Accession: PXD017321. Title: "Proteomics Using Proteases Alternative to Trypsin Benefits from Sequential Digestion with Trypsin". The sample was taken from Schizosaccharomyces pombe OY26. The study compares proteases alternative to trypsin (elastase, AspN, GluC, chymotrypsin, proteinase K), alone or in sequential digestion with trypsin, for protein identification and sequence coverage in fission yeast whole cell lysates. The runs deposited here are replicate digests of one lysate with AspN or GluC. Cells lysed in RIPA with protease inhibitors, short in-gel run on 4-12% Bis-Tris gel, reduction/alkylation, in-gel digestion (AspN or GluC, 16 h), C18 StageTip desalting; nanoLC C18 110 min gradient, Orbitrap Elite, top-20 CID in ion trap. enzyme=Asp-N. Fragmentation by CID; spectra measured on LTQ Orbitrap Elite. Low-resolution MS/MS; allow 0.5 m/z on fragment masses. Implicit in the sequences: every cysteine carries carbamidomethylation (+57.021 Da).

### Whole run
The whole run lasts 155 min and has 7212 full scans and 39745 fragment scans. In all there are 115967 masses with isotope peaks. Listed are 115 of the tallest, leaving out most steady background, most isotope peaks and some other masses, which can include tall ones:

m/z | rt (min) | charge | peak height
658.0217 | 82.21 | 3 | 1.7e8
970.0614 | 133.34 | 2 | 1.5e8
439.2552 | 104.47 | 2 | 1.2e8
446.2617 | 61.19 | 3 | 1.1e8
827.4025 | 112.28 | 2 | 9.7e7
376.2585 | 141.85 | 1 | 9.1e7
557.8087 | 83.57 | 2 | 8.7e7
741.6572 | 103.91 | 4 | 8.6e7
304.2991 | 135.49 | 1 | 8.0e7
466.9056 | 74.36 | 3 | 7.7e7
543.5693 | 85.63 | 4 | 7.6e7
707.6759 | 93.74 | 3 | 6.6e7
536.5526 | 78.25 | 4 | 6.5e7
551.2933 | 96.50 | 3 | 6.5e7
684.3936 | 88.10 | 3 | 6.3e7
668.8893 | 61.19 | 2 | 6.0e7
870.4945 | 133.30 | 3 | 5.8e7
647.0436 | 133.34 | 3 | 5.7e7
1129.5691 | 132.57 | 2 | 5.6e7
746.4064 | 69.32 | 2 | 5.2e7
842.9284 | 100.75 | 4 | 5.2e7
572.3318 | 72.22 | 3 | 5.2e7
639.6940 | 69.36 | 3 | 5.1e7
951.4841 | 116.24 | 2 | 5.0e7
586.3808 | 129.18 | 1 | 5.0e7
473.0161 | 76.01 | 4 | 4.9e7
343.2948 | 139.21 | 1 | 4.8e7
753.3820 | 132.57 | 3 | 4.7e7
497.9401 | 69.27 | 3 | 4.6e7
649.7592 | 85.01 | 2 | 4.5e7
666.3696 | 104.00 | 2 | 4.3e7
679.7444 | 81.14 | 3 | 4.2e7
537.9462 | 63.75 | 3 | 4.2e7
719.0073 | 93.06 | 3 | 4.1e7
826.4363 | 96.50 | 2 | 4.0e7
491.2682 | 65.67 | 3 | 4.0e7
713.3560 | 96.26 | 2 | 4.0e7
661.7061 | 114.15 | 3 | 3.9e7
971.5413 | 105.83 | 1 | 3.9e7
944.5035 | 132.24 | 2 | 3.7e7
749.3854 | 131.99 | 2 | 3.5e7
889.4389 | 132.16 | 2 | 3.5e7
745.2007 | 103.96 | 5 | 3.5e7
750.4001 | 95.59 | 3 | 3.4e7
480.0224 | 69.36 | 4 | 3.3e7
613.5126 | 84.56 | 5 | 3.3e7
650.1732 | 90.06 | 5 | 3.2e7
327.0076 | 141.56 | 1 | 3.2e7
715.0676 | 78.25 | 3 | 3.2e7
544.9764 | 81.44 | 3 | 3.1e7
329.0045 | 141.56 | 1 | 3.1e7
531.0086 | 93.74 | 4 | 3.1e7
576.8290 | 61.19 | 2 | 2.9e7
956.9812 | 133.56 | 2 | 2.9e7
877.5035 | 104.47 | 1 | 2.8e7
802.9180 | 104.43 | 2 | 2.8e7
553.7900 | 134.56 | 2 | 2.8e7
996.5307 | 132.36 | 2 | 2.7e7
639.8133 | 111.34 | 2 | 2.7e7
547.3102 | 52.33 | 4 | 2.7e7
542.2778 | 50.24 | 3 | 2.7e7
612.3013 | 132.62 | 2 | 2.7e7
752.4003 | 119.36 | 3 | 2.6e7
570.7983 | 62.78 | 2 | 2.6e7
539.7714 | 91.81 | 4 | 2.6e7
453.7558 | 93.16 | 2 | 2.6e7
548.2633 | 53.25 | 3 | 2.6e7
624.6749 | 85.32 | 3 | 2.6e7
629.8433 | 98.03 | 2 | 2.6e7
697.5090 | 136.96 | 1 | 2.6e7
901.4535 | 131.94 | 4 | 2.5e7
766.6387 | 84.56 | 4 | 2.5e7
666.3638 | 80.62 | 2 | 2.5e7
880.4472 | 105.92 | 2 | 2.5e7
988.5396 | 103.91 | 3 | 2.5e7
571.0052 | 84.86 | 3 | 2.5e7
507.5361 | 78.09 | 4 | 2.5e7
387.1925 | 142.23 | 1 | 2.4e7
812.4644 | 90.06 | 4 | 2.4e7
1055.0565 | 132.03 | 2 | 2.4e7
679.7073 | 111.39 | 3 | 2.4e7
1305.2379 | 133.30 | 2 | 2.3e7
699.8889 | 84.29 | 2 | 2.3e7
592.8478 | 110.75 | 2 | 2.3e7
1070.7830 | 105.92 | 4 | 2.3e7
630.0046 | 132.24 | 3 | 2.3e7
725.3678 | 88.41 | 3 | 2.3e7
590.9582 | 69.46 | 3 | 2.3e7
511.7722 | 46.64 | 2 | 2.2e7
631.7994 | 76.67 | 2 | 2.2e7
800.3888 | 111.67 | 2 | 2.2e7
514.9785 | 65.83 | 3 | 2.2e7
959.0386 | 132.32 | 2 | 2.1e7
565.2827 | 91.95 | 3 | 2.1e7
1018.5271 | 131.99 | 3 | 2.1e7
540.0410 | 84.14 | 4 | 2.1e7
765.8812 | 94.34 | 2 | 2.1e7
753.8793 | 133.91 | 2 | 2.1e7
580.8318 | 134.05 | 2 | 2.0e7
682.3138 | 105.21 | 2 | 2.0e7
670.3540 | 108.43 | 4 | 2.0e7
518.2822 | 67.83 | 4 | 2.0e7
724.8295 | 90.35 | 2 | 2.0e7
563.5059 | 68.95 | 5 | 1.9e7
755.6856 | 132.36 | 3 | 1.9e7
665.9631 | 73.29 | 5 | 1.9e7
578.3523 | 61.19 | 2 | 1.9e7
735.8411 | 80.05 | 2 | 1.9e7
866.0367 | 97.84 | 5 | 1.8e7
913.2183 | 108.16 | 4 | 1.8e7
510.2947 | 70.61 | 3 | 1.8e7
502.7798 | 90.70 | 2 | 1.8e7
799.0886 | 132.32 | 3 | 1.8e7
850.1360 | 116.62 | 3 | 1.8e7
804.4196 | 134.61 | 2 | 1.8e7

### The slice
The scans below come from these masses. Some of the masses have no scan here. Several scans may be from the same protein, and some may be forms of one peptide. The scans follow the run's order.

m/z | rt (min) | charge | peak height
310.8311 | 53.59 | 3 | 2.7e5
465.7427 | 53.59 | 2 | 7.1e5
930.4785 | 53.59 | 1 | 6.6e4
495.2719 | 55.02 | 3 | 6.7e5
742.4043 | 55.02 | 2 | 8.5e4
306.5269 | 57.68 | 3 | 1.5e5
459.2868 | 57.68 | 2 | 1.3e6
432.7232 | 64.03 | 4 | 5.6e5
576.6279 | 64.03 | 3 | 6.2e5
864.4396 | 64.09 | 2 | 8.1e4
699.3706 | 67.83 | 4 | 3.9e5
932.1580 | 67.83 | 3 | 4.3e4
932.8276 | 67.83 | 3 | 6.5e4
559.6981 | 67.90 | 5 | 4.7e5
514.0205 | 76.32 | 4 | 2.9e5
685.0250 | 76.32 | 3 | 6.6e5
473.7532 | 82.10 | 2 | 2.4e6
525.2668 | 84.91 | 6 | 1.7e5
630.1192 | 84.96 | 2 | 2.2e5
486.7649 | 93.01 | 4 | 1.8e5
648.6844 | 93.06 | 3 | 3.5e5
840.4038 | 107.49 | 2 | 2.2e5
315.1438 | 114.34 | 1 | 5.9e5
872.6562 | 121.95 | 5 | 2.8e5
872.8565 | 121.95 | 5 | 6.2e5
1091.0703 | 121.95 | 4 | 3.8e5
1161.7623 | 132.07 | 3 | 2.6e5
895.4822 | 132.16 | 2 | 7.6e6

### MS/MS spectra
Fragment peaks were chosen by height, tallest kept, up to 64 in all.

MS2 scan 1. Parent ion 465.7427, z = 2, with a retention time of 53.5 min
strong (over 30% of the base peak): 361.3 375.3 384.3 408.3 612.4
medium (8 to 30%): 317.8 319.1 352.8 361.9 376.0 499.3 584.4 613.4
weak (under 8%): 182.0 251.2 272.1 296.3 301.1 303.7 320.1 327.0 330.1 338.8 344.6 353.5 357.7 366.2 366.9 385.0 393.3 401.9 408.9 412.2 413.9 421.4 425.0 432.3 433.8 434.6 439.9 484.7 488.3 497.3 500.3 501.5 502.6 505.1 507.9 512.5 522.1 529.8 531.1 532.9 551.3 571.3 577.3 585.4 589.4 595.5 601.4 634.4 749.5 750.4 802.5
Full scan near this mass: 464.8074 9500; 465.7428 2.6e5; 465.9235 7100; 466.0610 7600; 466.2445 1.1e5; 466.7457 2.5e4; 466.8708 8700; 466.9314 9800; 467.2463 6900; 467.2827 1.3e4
Hits:
1. DRLNIHY	99%
Peak assignments:
  182.0 y1 +Y
  319.1 y2 +H
  432.3 y3 +I
  408.3 y6(2+) +RLN
  272.1 b2 +DR
  499.3 b4 +LN
  612.4 b5 +I
  749.5 b6 +H
  375.3 b6(2+)
  301.1 y2-H2O
  584.4 a5
  613.4 b5 isotope
  750.4 b6 isotope

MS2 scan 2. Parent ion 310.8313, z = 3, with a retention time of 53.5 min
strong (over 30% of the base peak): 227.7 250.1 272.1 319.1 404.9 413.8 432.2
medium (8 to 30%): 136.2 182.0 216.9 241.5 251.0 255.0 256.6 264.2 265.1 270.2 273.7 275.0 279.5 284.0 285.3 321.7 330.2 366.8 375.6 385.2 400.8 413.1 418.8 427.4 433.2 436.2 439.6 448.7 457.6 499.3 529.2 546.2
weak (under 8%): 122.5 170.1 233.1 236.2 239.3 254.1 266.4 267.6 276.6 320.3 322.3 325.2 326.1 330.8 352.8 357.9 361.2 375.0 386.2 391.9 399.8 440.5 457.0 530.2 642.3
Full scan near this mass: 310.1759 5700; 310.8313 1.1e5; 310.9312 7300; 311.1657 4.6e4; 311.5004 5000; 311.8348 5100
The same neutral mass as scan 1, in a different charge state and at about the same time. The peaks in common include that scan's b2, b4, y1, y2 and y3.
Hits:
1. DRLNIHY	99%
Peak assignments:
  182.0 y1 +Y
  319.1 y2 +H
  432.2 y3 +I
  546.2 y4 +N
  273.7 y4(2+)
  330.2 y5(2+) +L
  272.1 b2 +DR
  385.2 b3 +L
  499.3 b4 +N
  250.1 b4(2+)
  529.2 y4-NH3
  254.1 b2-H2O
  255.0 b2-NH3
  386.2 b3 isotope
  433.2 y3 isotope
  530.2 y4-NH3 isotope

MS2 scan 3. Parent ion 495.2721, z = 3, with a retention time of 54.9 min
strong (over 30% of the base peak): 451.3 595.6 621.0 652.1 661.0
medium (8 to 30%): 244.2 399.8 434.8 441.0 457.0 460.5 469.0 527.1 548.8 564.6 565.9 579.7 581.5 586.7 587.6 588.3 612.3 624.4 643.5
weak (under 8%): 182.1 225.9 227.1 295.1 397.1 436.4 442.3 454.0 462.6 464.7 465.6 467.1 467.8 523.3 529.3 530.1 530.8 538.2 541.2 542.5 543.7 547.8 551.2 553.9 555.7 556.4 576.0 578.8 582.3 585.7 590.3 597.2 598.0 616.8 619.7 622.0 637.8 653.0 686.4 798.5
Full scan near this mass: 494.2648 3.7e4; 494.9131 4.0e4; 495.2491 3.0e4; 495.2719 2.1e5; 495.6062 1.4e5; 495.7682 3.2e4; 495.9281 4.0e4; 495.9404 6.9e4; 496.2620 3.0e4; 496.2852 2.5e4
Hits:
1. DQLKSNPIRHLY	99%
Peak assignments:
  182.1 y1 +Y
  295.1 y2 +L
  588.3 y4 +RH
  798.5 y6 +PI
  399.8 y6(2+)
  564.6 y9(2+) +KSN
  621.0 y10(2+) +L
  244.2 b2 +DQ
  686.4 b6
  527.1 b9(2+) +PIR
  595.6 b10(2+) +H
  652.1 b11(2+) +L
  457.0 y7(2+) or y11(3+)

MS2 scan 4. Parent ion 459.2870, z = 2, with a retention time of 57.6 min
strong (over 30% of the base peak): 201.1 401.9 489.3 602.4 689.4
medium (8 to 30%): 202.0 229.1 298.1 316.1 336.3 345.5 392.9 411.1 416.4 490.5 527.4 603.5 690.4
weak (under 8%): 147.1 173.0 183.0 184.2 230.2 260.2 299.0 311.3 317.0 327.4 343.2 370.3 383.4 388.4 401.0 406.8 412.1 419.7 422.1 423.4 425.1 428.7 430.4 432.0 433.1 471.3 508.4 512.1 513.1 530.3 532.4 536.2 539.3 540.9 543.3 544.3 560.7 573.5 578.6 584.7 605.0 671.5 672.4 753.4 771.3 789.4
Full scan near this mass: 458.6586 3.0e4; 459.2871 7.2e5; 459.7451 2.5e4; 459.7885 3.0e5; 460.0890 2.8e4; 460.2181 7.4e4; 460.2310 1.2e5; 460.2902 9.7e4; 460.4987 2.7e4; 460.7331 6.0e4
Hits:
1. DLSITKLK	99%
Peak assignments:
  147.1 y1 +K
  260.2 y2 +L
  388.4 y3 +K
  489.3 y4 +T
  602.4 y5 +I
  689.4 y6 +S
  345.5 y6(2+)
  401.9 y7(2+) +L
  229.1 b2 +DL
  316.1 b3 +S
  530.3 b5 +IT
  471.3 y4-H2O
  671.5 y6-H2O
  336.3 y6-H2O(2+)
  392.9 y7-H2O(2+)
  298.1 b3-H2O
  411.1 b4-H2O
  753.4 b7-H2O
  201.1 a2
  490.5 y4 isotope
  603.5 y5 isotope
  690.4 y6 isotope

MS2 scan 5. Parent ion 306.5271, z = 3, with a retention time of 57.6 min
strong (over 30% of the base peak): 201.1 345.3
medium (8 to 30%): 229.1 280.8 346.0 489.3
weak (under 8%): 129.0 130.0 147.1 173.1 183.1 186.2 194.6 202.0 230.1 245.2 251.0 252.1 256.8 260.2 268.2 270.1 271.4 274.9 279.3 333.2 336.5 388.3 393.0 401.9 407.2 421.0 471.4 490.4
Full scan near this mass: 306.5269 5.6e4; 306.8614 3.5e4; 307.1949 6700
The same neutral mass as scan 4, at another charge and at about the same time. Recurring here: that scan's b2, y2, y4, y6(2+) and y7(2+).
Hits:
1. DLSITKLK	99%
Peak assignments:
  260.2 y2 +LK
  194.6 y3(2+) +K
  489.3 y4 +T
  245.2 y4(2+)
  345.3 y6(2+) +SI
  401.9 y7(2+) +L
  229.1 b2 +DL
  129.0 y1-H2O
  201.1 a2
  490.4 y4 isotope

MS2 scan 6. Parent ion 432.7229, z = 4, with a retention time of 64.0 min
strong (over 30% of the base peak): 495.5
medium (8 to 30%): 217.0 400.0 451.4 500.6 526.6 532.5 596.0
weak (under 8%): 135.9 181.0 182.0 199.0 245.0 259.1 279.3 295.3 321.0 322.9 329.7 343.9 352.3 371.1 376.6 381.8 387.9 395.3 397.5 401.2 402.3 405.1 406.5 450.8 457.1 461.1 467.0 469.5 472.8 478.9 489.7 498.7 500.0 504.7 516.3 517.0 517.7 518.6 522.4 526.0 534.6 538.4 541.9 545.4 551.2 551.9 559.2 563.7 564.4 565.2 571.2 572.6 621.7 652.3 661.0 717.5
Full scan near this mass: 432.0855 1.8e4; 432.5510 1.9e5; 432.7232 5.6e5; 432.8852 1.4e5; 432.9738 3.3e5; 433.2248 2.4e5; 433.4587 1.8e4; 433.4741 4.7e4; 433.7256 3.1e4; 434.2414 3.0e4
Hits:
1. DEDQLKSNPIRHLY	99%
Peak assignments:
  500.6 y8(2+)
  495.5 y12(3+)
  245.0 b2 +DE
  717.5 b12(2+)
  532.5 y13-H2O(3+)
  217.0 a2 or y3(2+)
  400.0 y6(2+) or b7-H2O(2+)
  135.9 imm Y

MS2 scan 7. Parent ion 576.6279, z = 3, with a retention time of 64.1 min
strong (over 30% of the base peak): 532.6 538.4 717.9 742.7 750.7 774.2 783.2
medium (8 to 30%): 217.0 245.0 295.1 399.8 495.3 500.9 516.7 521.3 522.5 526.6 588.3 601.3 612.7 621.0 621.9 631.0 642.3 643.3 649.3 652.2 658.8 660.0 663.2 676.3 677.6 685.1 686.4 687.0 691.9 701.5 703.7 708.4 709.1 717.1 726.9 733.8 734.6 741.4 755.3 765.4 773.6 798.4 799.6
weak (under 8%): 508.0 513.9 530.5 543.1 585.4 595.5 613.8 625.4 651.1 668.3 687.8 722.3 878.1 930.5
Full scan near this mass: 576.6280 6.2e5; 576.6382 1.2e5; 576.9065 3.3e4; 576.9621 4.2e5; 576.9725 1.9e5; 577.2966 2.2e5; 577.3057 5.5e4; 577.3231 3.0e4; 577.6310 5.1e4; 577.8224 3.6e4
Relative to scan 3, this peptide measures about 244.07 Da heavier. Shared peaks include scan 3's y2, y4, y6 and y10(2+). Shifted by that mass, divided by the ion's charge: scan 3's b6 to 930.5 (b8 here), b11(2+) to 774.2 (b13(2+) here).
Hits:
1. DEDQLKSNPIRHLY	99%
Peak assignments:
  295.1 y2 +LY
  588.3 y4 +RH
  701.5 y5 +I
  798.4 y6 +P
  621.0 y10(2+)
  685.1 y11(2+) +Q
  742.7 y12(2+) +D
  538.4 y13(3+) +E
  245.0 b2 +DE
  601.3 b5 +DQL
  930.5 b8 +KSN
  774.2 b13(2+)
  399.8 y6(2+) or b7-H2O(2+)
  799.6 y6 isotope

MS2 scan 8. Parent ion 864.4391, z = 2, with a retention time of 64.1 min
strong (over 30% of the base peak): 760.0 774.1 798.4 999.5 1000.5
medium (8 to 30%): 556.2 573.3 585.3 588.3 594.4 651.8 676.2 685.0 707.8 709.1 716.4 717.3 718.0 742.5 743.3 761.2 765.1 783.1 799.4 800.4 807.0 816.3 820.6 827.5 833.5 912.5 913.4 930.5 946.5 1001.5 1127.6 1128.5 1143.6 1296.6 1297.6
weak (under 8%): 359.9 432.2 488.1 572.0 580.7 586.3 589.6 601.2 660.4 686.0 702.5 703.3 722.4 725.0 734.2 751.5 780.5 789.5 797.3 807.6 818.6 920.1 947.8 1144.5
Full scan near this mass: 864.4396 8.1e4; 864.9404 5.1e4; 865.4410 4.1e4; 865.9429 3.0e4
Same neutral mass as scan 7, in a different charge state and at about the same time. Recurring here: that scan's b5, b8, b13(2+), y4, y6, y11(2+) and y12(2+).
Hits:
1. DEDQLKSNPIRHLY	99%
Peak assignments:
  432.2 y3 +HLY
  588.3 y4 +R
  798.4 y6 +PI
  912.5 y7 +N
  999.5 y8 +S
  1127.6 y9 +K
  685.0 y11(2+) +QL
  742.5 y12(2+) +D
  807.0 y13(2+) +E
  359.9 b3 +DED
  488.1 b4 +Q
  601.2 b5 +L
  816.3 b7 +KS
  930.5 b8 +N
  1296.6 b11 +PIR
  717.3 b12(2+) +H
  774.1 b13(2+) +L
  780.5 y6-H2O
  799.4 y6 isotope
  913.4 y7 isotope
  1000.5 y8 isotope
  1128.5 y9 isotope
  1297.6 b11 isotope

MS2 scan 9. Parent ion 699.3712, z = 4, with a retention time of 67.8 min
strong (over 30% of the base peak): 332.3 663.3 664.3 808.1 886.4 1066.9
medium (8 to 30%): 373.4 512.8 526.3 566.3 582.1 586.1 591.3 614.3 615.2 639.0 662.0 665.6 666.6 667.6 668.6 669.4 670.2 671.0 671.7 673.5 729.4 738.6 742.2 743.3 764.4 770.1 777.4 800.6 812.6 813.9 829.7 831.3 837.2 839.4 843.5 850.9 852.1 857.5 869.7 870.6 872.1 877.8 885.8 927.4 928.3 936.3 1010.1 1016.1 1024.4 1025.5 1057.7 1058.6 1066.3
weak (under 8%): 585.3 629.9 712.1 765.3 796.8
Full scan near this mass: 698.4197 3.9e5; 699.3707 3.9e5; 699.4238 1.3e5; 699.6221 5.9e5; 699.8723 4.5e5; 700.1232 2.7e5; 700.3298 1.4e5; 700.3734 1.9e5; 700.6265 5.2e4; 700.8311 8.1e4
Hits:
1. DEKIQKDKAEAESKGLPYTPPLSLH	99%
Peak assignments:
  566.3 y5
  663.3 y6 +P
  332.3 y6(2+)
  764.4 y7 +T
  927.4 y8 +Y
  1024.4 y9 +P
  662.0 y12(2+) +KGL
  770.1 y14(2+) +ES
  808.1 y22(3+)
  614.3 b5
  857.5 b7 +KD
  829.7 b15(2+)
  886.4 b16(2+) +L
  1016.1 b18(2+) +PY
  1066.9 b19(2+) +T
  839.4 b7-H2O
  664.3 y6 isotope
  765.3 y7 isotope

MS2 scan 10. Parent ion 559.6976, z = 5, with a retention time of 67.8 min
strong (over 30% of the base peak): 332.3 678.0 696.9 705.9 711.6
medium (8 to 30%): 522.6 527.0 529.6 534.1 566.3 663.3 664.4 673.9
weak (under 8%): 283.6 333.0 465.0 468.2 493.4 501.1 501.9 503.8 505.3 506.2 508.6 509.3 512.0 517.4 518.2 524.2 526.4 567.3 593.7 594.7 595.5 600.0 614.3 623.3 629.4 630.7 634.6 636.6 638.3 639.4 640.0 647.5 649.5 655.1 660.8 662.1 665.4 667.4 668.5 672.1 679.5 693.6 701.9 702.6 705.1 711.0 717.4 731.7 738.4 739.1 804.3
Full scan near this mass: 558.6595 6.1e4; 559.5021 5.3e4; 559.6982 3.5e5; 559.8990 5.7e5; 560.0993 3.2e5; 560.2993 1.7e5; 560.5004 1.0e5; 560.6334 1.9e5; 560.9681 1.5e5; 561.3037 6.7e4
The same neutral mass as scan 9, in a different charge state and at about the same time. The peaks in common include scan 9's b5, y5, y6 and y6(2+).
Hits:
1. DEKIQKDKAEAESKGLPYTPPLSLH	90%
Peak assignments:
  566.3 y5
  663.3 y6 +P
  332.3 y6(2+)
  705.9 y13(2+)
  614.3 b5
  678.0 b18(3+)
  711.6 b19(3+) +T
  567.3 y5 isotope
  664.4 y6 isotope

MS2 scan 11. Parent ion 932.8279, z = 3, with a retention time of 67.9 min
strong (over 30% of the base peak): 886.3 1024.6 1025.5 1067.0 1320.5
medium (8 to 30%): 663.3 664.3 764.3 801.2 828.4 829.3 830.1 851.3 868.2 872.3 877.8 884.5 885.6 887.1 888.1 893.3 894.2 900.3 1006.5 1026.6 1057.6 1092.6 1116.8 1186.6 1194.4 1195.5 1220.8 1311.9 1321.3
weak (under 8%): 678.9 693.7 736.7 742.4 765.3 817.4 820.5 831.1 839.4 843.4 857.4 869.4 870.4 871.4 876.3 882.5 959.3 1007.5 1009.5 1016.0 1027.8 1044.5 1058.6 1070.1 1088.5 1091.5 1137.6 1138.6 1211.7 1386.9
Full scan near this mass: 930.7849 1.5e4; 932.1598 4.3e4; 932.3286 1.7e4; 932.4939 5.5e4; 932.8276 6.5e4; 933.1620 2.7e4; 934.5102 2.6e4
Hits:
1. DEKIQKDKAEAESKGLPYTPPLSLH selected as M+2	99%
Peak assignments:
  663.3 y6
  764.3 y7 +T
  1024.6 y9 +PY
  1137.6 y10 +L
  1194.4 y11 +G
  742.4 b6
  857.4 b7 +D
  736.7 b13(2+)
  801.2 b14(2+) +K
  886.3 b16(2+) +GL
  1016.0 b18(2+) +PY
  1067.0 b19(2+) +T
  1320.5 b24(2+)
  1006.5 y9-H2O
  839.4 b7-H2O
  1057.6 b19-H2O(2+)
  829.3 b15(2+) or a7
  765.3 y7 isotope
  1007.5 y9-H2O isotope
  1025.5 y9 isotope
  1195.5 y11 isotope

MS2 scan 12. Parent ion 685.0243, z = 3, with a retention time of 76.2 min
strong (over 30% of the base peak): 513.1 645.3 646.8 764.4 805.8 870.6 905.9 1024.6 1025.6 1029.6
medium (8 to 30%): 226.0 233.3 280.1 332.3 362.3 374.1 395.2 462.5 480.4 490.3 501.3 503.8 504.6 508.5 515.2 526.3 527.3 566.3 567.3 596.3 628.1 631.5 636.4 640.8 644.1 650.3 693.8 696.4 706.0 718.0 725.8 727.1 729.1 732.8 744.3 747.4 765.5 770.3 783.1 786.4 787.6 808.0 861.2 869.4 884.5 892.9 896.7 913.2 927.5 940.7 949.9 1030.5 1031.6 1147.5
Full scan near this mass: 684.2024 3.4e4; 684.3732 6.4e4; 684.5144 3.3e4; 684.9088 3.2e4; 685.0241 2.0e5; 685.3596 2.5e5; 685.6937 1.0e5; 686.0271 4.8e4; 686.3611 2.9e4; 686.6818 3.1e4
Compared with scan 9, this peptide measures about 741.40 Da lighter. Shared peaks include scan 9's y5, y6(2+), y7, y8 and y9. Moved by the same mass, divided by the ion's charge: scan 9's b18(2+) to 645.3 (b12(2+) here).
Hits:
1. DKAEAESKGLPYTPPLSLH	99%
Peak assignments:
  566.3 y5
  332.3 y6(2+) +P
  764.4 y7 +T
  927.5 y8 +Y
  1024.6 y9 +P
  513.1 y9(2+)
  805.8 y15(2+)
  905.9 y17(2+) +AE
  646.8 y18(3+) +K
  1029.6 b10
  645.3 b12(2+) +PY
  892.9 b17(2+)
  636.4 b12-H2O(2+)
  940.7 b18-H2O(2+)
  515.2 b5 or b10(2+)
  567.3 y5 isotope
  765.5 y7 isotope
  1025.6 y9 isotope
  1030.5 b10 isotope

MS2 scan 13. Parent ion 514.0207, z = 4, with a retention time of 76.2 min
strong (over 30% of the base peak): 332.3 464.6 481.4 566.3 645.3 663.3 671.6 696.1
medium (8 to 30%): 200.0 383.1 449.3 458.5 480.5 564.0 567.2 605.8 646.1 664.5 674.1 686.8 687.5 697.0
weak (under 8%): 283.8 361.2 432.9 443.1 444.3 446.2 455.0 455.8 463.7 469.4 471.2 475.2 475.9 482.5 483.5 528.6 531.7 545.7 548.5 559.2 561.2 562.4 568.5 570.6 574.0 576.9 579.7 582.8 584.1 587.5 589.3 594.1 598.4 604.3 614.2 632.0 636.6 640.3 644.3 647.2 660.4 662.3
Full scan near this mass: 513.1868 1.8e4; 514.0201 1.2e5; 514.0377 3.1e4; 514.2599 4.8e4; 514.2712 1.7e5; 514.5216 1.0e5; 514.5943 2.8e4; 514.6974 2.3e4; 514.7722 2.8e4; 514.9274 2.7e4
The same neutral mass as scan 12, at another charge and at about the same time. Shared peaks include that scan's b12(2+), y5 and y6(2+).
Hits:
1. DKAEAESKGLPYTPPLSLH	99%
Peak assignments:
  469.4 y4
  566.3 y5 +P
  663.3 y6 +P
  332.3 y6(2+)
  644.3 b6
  564.0 b11(2+)
  645.3 b12(2+) +Y
  696.1 b13(2+) +T
  686.8 b13-H2O(2+)
  567.2 y5 isotope
  664.5 y6 isotope

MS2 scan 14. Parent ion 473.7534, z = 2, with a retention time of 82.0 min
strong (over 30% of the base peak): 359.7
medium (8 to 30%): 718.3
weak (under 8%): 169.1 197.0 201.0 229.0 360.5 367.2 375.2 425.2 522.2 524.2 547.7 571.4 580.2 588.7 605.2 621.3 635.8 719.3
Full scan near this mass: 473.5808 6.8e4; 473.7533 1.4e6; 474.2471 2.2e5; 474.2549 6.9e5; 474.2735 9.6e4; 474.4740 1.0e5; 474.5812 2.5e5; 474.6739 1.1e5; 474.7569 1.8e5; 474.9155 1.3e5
Hits:
1. DLPVFREA	99%
Peak assignments:
  375.2 y3 +REA
  522.2 y4 +F
  621.3 y5 +V
  718.3 y6 +P
  359.7 y6(2+)
  229.0 b2 +DL
  425.2 b4 +PV
  719.3 y6 isotope

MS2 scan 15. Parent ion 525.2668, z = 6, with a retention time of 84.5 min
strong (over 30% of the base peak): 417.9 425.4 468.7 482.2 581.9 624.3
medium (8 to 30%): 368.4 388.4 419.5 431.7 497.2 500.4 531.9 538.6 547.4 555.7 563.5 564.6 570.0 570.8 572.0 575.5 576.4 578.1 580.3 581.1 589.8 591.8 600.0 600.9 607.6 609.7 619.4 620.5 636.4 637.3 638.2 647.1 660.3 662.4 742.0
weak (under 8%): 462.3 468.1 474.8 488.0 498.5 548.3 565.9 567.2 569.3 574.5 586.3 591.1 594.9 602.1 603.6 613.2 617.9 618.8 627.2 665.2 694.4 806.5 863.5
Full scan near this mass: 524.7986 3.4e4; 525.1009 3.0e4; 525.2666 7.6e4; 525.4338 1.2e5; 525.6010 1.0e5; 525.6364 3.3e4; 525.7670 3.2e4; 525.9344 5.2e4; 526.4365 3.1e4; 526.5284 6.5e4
Hits:
1. DKAREFFKRMEDGDEESLKVWARFR selected as M+1	90%
Peak assignments:
  368.4 y5(2+)
  417.9 y6(2+) +V
  482.2 y7(2+) +K
  581.9 y9(2+) +SL
  589.8 b9(2+)
  863.5 b14(2+)

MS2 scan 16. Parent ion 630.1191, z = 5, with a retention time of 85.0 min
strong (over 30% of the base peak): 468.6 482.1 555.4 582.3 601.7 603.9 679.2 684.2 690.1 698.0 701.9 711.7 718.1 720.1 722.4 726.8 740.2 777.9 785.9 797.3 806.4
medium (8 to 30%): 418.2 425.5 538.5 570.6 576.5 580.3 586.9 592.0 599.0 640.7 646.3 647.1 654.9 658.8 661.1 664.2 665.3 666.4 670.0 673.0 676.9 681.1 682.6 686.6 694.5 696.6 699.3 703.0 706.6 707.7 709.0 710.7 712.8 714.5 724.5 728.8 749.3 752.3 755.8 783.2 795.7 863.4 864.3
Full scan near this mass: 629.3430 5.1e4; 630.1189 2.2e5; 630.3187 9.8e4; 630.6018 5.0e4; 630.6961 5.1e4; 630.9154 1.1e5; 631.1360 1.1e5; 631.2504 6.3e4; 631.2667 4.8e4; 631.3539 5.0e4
Hits:
1. DKAREFFKRMEDGDEESLKVWARFR selected as M+1	90%
Peak assignments:
  720.1 b11(2+)
  777.9 b12(2+) +D
  806.4 b13(2+) +G
  863.4 b14(2+) +D

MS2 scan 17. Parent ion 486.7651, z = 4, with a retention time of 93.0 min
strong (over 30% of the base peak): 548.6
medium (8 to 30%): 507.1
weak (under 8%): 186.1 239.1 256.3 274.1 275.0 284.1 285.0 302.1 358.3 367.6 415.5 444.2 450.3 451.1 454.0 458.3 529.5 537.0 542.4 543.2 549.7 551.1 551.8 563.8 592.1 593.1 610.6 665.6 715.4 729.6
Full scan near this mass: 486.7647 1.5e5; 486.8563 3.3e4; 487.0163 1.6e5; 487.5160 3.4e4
Hits:
1. DWGKQFGLLAIGYKKYG	99%
Peak assignments:
  450.3 y8(2+)
  507.1 y9(2+) +L
  592.1 y11(2+) +GL
  665.6 y12(2+) +F
  444.2 y12(3+)
  729.6 y13(2+) +Q
  548.6 y15(3+) +GK
  302.1 b2 +DW
  284.1 b2-H2O
  274.1 a2

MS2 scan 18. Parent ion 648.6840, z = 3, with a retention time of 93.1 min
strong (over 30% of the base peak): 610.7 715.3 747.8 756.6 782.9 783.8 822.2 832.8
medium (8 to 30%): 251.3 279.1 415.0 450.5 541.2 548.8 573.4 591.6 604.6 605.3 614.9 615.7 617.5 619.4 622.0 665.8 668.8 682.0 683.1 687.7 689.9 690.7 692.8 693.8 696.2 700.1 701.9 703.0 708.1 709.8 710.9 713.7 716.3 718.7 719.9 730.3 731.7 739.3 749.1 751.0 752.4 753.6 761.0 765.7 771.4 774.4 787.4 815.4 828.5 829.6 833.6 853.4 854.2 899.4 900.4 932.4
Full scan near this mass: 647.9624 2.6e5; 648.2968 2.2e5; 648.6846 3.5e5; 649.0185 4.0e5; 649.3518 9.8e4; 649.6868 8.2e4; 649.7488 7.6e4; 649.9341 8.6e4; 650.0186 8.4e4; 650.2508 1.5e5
Hits:
1. DWGKQFGLLAIGYKKYG	99%
Peak assignments:
  715.3 y6
  828.5 y7 +I
  899.4 y8 +A
  450.5 y8(2+)
  822.2 y15(2+)
  610.7 y16(3+) +W
  932.4 b8
  615.7 b11(2+) +LAI
  853.4 b15(2+)
  716.3 y6 isotope
  829.6 y7 isotope
  900.4 y8 isotope

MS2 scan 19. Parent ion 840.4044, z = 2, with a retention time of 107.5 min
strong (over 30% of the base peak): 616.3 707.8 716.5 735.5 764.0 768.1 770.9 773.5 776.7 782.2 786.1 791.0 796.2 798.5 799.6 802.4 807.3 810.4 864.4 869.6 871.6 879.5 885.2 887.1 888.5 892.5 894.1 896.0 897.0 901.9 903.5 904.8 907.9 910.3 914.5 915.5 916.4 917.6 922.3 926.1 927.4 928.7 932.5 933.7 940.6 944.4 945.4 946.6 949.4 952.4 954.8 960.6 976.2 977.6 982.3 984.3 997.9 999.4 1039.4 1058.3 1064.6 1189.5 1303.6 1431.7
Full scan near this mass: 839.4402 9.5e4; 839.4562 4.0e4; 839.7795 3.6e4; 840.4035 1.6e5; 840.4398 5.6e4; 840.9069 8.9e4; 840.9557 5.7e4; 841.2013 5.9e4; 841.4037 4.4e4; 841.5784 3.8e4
Hits:
1. DGESQVSLELMNKMV	99%
Peak assignments:
  735.5 y6
  864.4 y7 +E
  977.6 y8 +L
  1064.6 y9 +S
  616.3 b6
  1303.6 b12
  1431.7 b13 +K

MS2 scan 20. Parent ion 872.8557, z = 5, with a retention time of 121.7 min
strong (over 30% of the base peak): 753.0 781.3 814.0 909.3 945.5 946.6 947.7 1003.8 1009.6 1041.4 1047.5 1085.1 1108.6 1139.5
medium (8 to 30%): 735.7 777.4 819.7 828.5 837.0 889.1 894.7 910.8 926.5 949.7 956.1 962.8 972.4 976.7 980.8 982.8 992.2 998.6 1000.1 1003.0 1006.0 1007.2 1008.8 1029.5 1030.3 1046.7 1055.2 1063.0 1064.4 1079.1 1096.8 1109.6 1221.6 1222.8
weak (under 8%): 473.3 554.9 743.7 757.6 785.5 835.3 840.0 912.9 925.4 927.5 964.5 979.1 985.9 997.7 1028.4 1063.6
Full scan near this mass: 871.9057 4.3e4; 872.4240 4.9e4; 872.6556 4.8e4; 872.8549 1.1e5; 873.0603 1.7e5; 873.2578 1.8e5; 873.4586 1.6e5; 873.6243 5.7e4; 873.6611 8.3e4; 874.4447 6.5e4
Hits:
1. DIHHNPVDVYRSYISSELSKINGVDVSLIYPALETSISK selected as M+1	45%
2. DIHHNPVDVYRSYISSELSKIN[Deamidated]GVDVSLIYPALETSISK	15%
The extra dalton could be deamidation or an isotope peak.
Peak assignments, assuming the first:
  777.4 y7
  945.5 y9 +PA
  473.3 y9(2+)
  1108.6 y10 +Y
  554.9 y10(2+)
  1221.6 y11 +I
  1007.2 b17(2+)
  1063.6 b18(2+) +L
  781.3 b20(3+) +SK
  946.6 y9 isotope
  1109.6 y10 isotope

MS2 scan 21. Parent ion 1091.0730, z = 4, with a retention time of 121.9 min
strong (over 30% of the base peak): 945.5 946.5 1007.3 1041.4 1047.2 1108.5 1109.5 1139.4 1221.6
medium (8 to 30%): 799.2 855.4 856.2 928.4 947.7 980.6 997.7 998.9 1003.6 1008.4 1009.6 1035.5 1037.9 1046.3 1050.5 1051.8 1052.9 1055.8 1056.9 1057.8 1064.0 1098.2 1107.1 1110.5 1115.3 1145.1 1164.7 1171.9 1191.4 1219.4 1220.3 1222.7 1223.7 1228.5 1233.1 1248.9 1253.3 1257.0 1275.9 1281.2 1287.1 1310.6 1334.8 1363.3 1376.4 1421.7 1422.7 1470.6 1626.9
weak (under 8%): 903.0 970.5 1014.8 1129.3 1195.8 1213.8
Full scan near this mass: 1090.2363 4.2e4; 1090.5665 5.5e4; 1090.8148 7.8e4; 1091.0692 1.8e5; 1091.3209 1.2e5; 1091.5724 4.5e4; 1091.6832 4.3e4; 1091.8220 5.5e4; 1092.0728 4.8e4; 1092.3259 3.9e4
Hits:
1. DIHHNPVDVYRSYISSELSKINGVDVSLIYPALETSISK selected as M+2	65%
2. DIHHNPVDVYRSYISSELSKIN[Deamidated]GVDVSLIYPALETSISK selected as M+1	20%
The extra dalton could be deamidation or an isotope peak.
Peak assignments, assuming the first:
  945.5 y9
  1108.5 y10 +Y
  1221.6 y11 +I
  1334.8 y12 +L
  1421.7 y13 +S
  928.4 b8
  1007.3 b17(2+)
  1107.1 b19(2+) +LS
  1047.2 b28(3+)
  1098.2 b19-H2O(2+)
  855.4 b14(2+) or y24(3+)
  946.5 y9 isotope
  1109.5 y10 isotope
  1222.7 y11 isotope
  1422.7 y13 isotope

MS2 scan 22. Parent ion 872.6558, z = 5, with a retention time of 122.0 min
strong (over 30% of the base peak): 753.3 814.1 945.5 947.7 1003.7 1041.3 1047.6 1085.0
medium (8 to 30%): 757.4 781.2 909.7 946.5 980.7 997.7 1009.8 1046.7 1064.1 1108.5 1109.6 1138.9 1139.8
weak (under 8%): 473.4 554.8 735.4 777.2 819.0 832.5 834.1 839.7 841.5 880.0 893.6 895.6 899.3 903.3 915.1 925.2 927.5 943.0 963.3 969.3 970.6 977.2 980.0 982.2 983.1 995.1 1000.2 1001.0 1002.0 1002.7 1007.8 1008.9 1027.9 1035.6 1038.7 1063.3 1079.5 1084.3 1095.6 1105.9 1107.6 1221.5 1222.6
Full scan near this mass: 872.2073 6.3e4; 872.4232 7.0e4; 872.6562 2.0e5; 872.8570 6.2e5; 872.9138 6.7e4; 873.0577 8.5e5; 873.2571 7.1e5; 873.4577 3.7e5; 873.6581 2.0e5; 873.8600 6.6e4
Hits:
1. DIHHNPVDVYRSYISSELSKINGVDVSLIYPALETSISK	90%
Peak assignments:
  945.5 y9
  1108.5 y10 +Y
  781.2 b20(3+)
  1085.0 b29(3+)
  927.5 y9-H2O
  1138.9 y31-H2O(3+) or b30(3+)
  946.5 y9 isotope
  1109.6 y10 isotope

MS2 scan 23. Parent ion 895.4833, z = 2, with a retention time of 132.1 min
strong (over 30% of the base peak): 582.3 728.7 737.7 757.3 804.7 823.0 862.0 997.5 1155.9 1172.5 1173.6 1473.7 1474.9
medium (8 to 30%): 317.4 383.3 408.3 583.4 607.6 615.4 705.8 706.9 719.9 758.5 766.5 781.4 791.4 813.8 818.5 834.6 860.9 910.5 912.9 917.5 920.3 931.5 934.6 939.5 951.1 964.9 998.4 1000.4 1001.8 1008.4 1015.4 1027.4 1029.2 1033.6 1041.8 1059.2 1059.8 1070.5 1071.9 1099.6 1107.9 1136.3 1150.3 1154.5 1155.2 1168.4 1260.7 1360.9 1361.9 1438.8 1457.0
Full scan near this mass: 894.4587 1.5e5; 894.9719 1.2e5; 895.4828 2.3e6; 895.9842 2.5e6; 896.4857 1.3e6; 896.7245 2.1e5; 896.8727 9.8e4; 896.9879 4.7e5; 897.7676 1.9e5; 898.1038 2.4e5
Hits:
1. [Acetyl]-ATSVDQISKSLSTLGLQ	80%
Peak assignments:
  818.5 y8
  1033.6 y10 +SK
  757.3 b7
  1172.5 b11
  1473.7 b14 +STL
  758.5 b7 isotope

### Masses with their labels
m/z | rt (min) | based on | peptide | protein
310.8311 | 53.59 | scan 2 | DRLNIHY | mrs1
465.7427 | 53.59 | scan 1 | DRLNIHY | mrs1
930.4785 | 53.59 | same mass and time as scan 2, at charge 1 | DRLNIHY | mrs1
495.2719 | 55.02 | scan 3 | DQLKSNPIRHLY | mrs1
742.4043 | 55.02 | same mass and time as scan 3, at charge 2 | DQLKSNPIRHLY | mrs1
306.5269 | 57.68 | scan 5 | DLSITKLK | mrs1
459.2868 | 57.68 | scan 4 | DLSITKLK | mrs1
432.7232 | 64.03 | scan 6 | DEDQLKSNPIRHLY | mrs1
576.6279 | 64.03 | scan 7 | DEDQLKSNPIRHLY | mrs1
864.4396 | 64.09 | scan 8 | DEDQLKSNPIRHLY | mrs1
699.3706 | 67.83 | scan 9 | DEKIQKDKAEAESKGLPYTPPLSLH | mrs1
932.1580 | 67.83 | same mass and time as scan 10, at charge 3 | DEKIQKDKAEAESKGLPYTPPLSLH | mrs1
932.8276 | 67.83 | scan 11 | DEKIQKDKAEAESKGLPYTPPLSLH selected as M+2 | mrs1
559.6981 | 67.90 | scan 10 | DEKIQKDKAEAESKGLPYTPPLSLH | mrs1
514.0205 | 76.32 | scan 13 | DKAEAESKGLPYTPPLSLH | mrs1
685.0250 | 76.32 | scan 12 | DKAEAESKGLPYTPPLSLH | mrs1
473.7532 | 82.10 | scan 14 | DLPVFREA | mrs1
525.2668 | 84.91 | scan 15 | DKAREFFKRMEDGDEESLKVWARFR selected as M+1 | mrs1
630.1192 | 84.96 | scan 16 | DKAREFFKRMEDGDEESLKVWARFR selected as M+1 | mrs1
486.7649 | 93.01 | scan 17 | DWGKQFGLLAIGYKKYG | mrs1
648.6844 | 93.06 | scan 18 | DWGKQFGLLAIGYKKYG | mrs1
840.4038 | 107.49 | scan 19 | DGESQVSLELMNKMV | mrs1
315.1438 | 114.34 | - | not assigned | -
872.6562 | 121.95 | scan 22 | DIHHNPVDVYRSYISSELSKINGVDVSLIYPALETSISK | mrs1
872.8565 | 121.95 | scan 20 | DIHHNPVDVYRSYISSELSKINGVDVSLIYPALETSISK selected as M+1 (only a guess) | mrs1, if the peptide is right
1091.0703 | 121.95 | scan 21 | DIHHNPVDVYRSYISSELSKINGVDVSLIYPALETSISK selected as M+2 (uncertain) | mrs1
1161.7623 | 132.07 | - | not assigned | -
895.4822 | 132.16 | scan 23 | [Acetyl]-ATSVDQISKSLSTLGLQ (uncertain) | mrs1, if the peptide is right

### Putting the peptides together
- Scans 1, 2, 3, 4, 5, 6, 7, 8, 9, 10, 11, 12, 13, 14, 15, 16, 17, 18, 19, 21 and 22: 11 peptides of Probable arginine--tRNA ligase, cytoplasmic (mrs1, O74781). These scans cover residues 19-65, 189-219, 233-290, 294-300 and 304-318 of its 618 residues. Scans 20 and 23 may belong here too.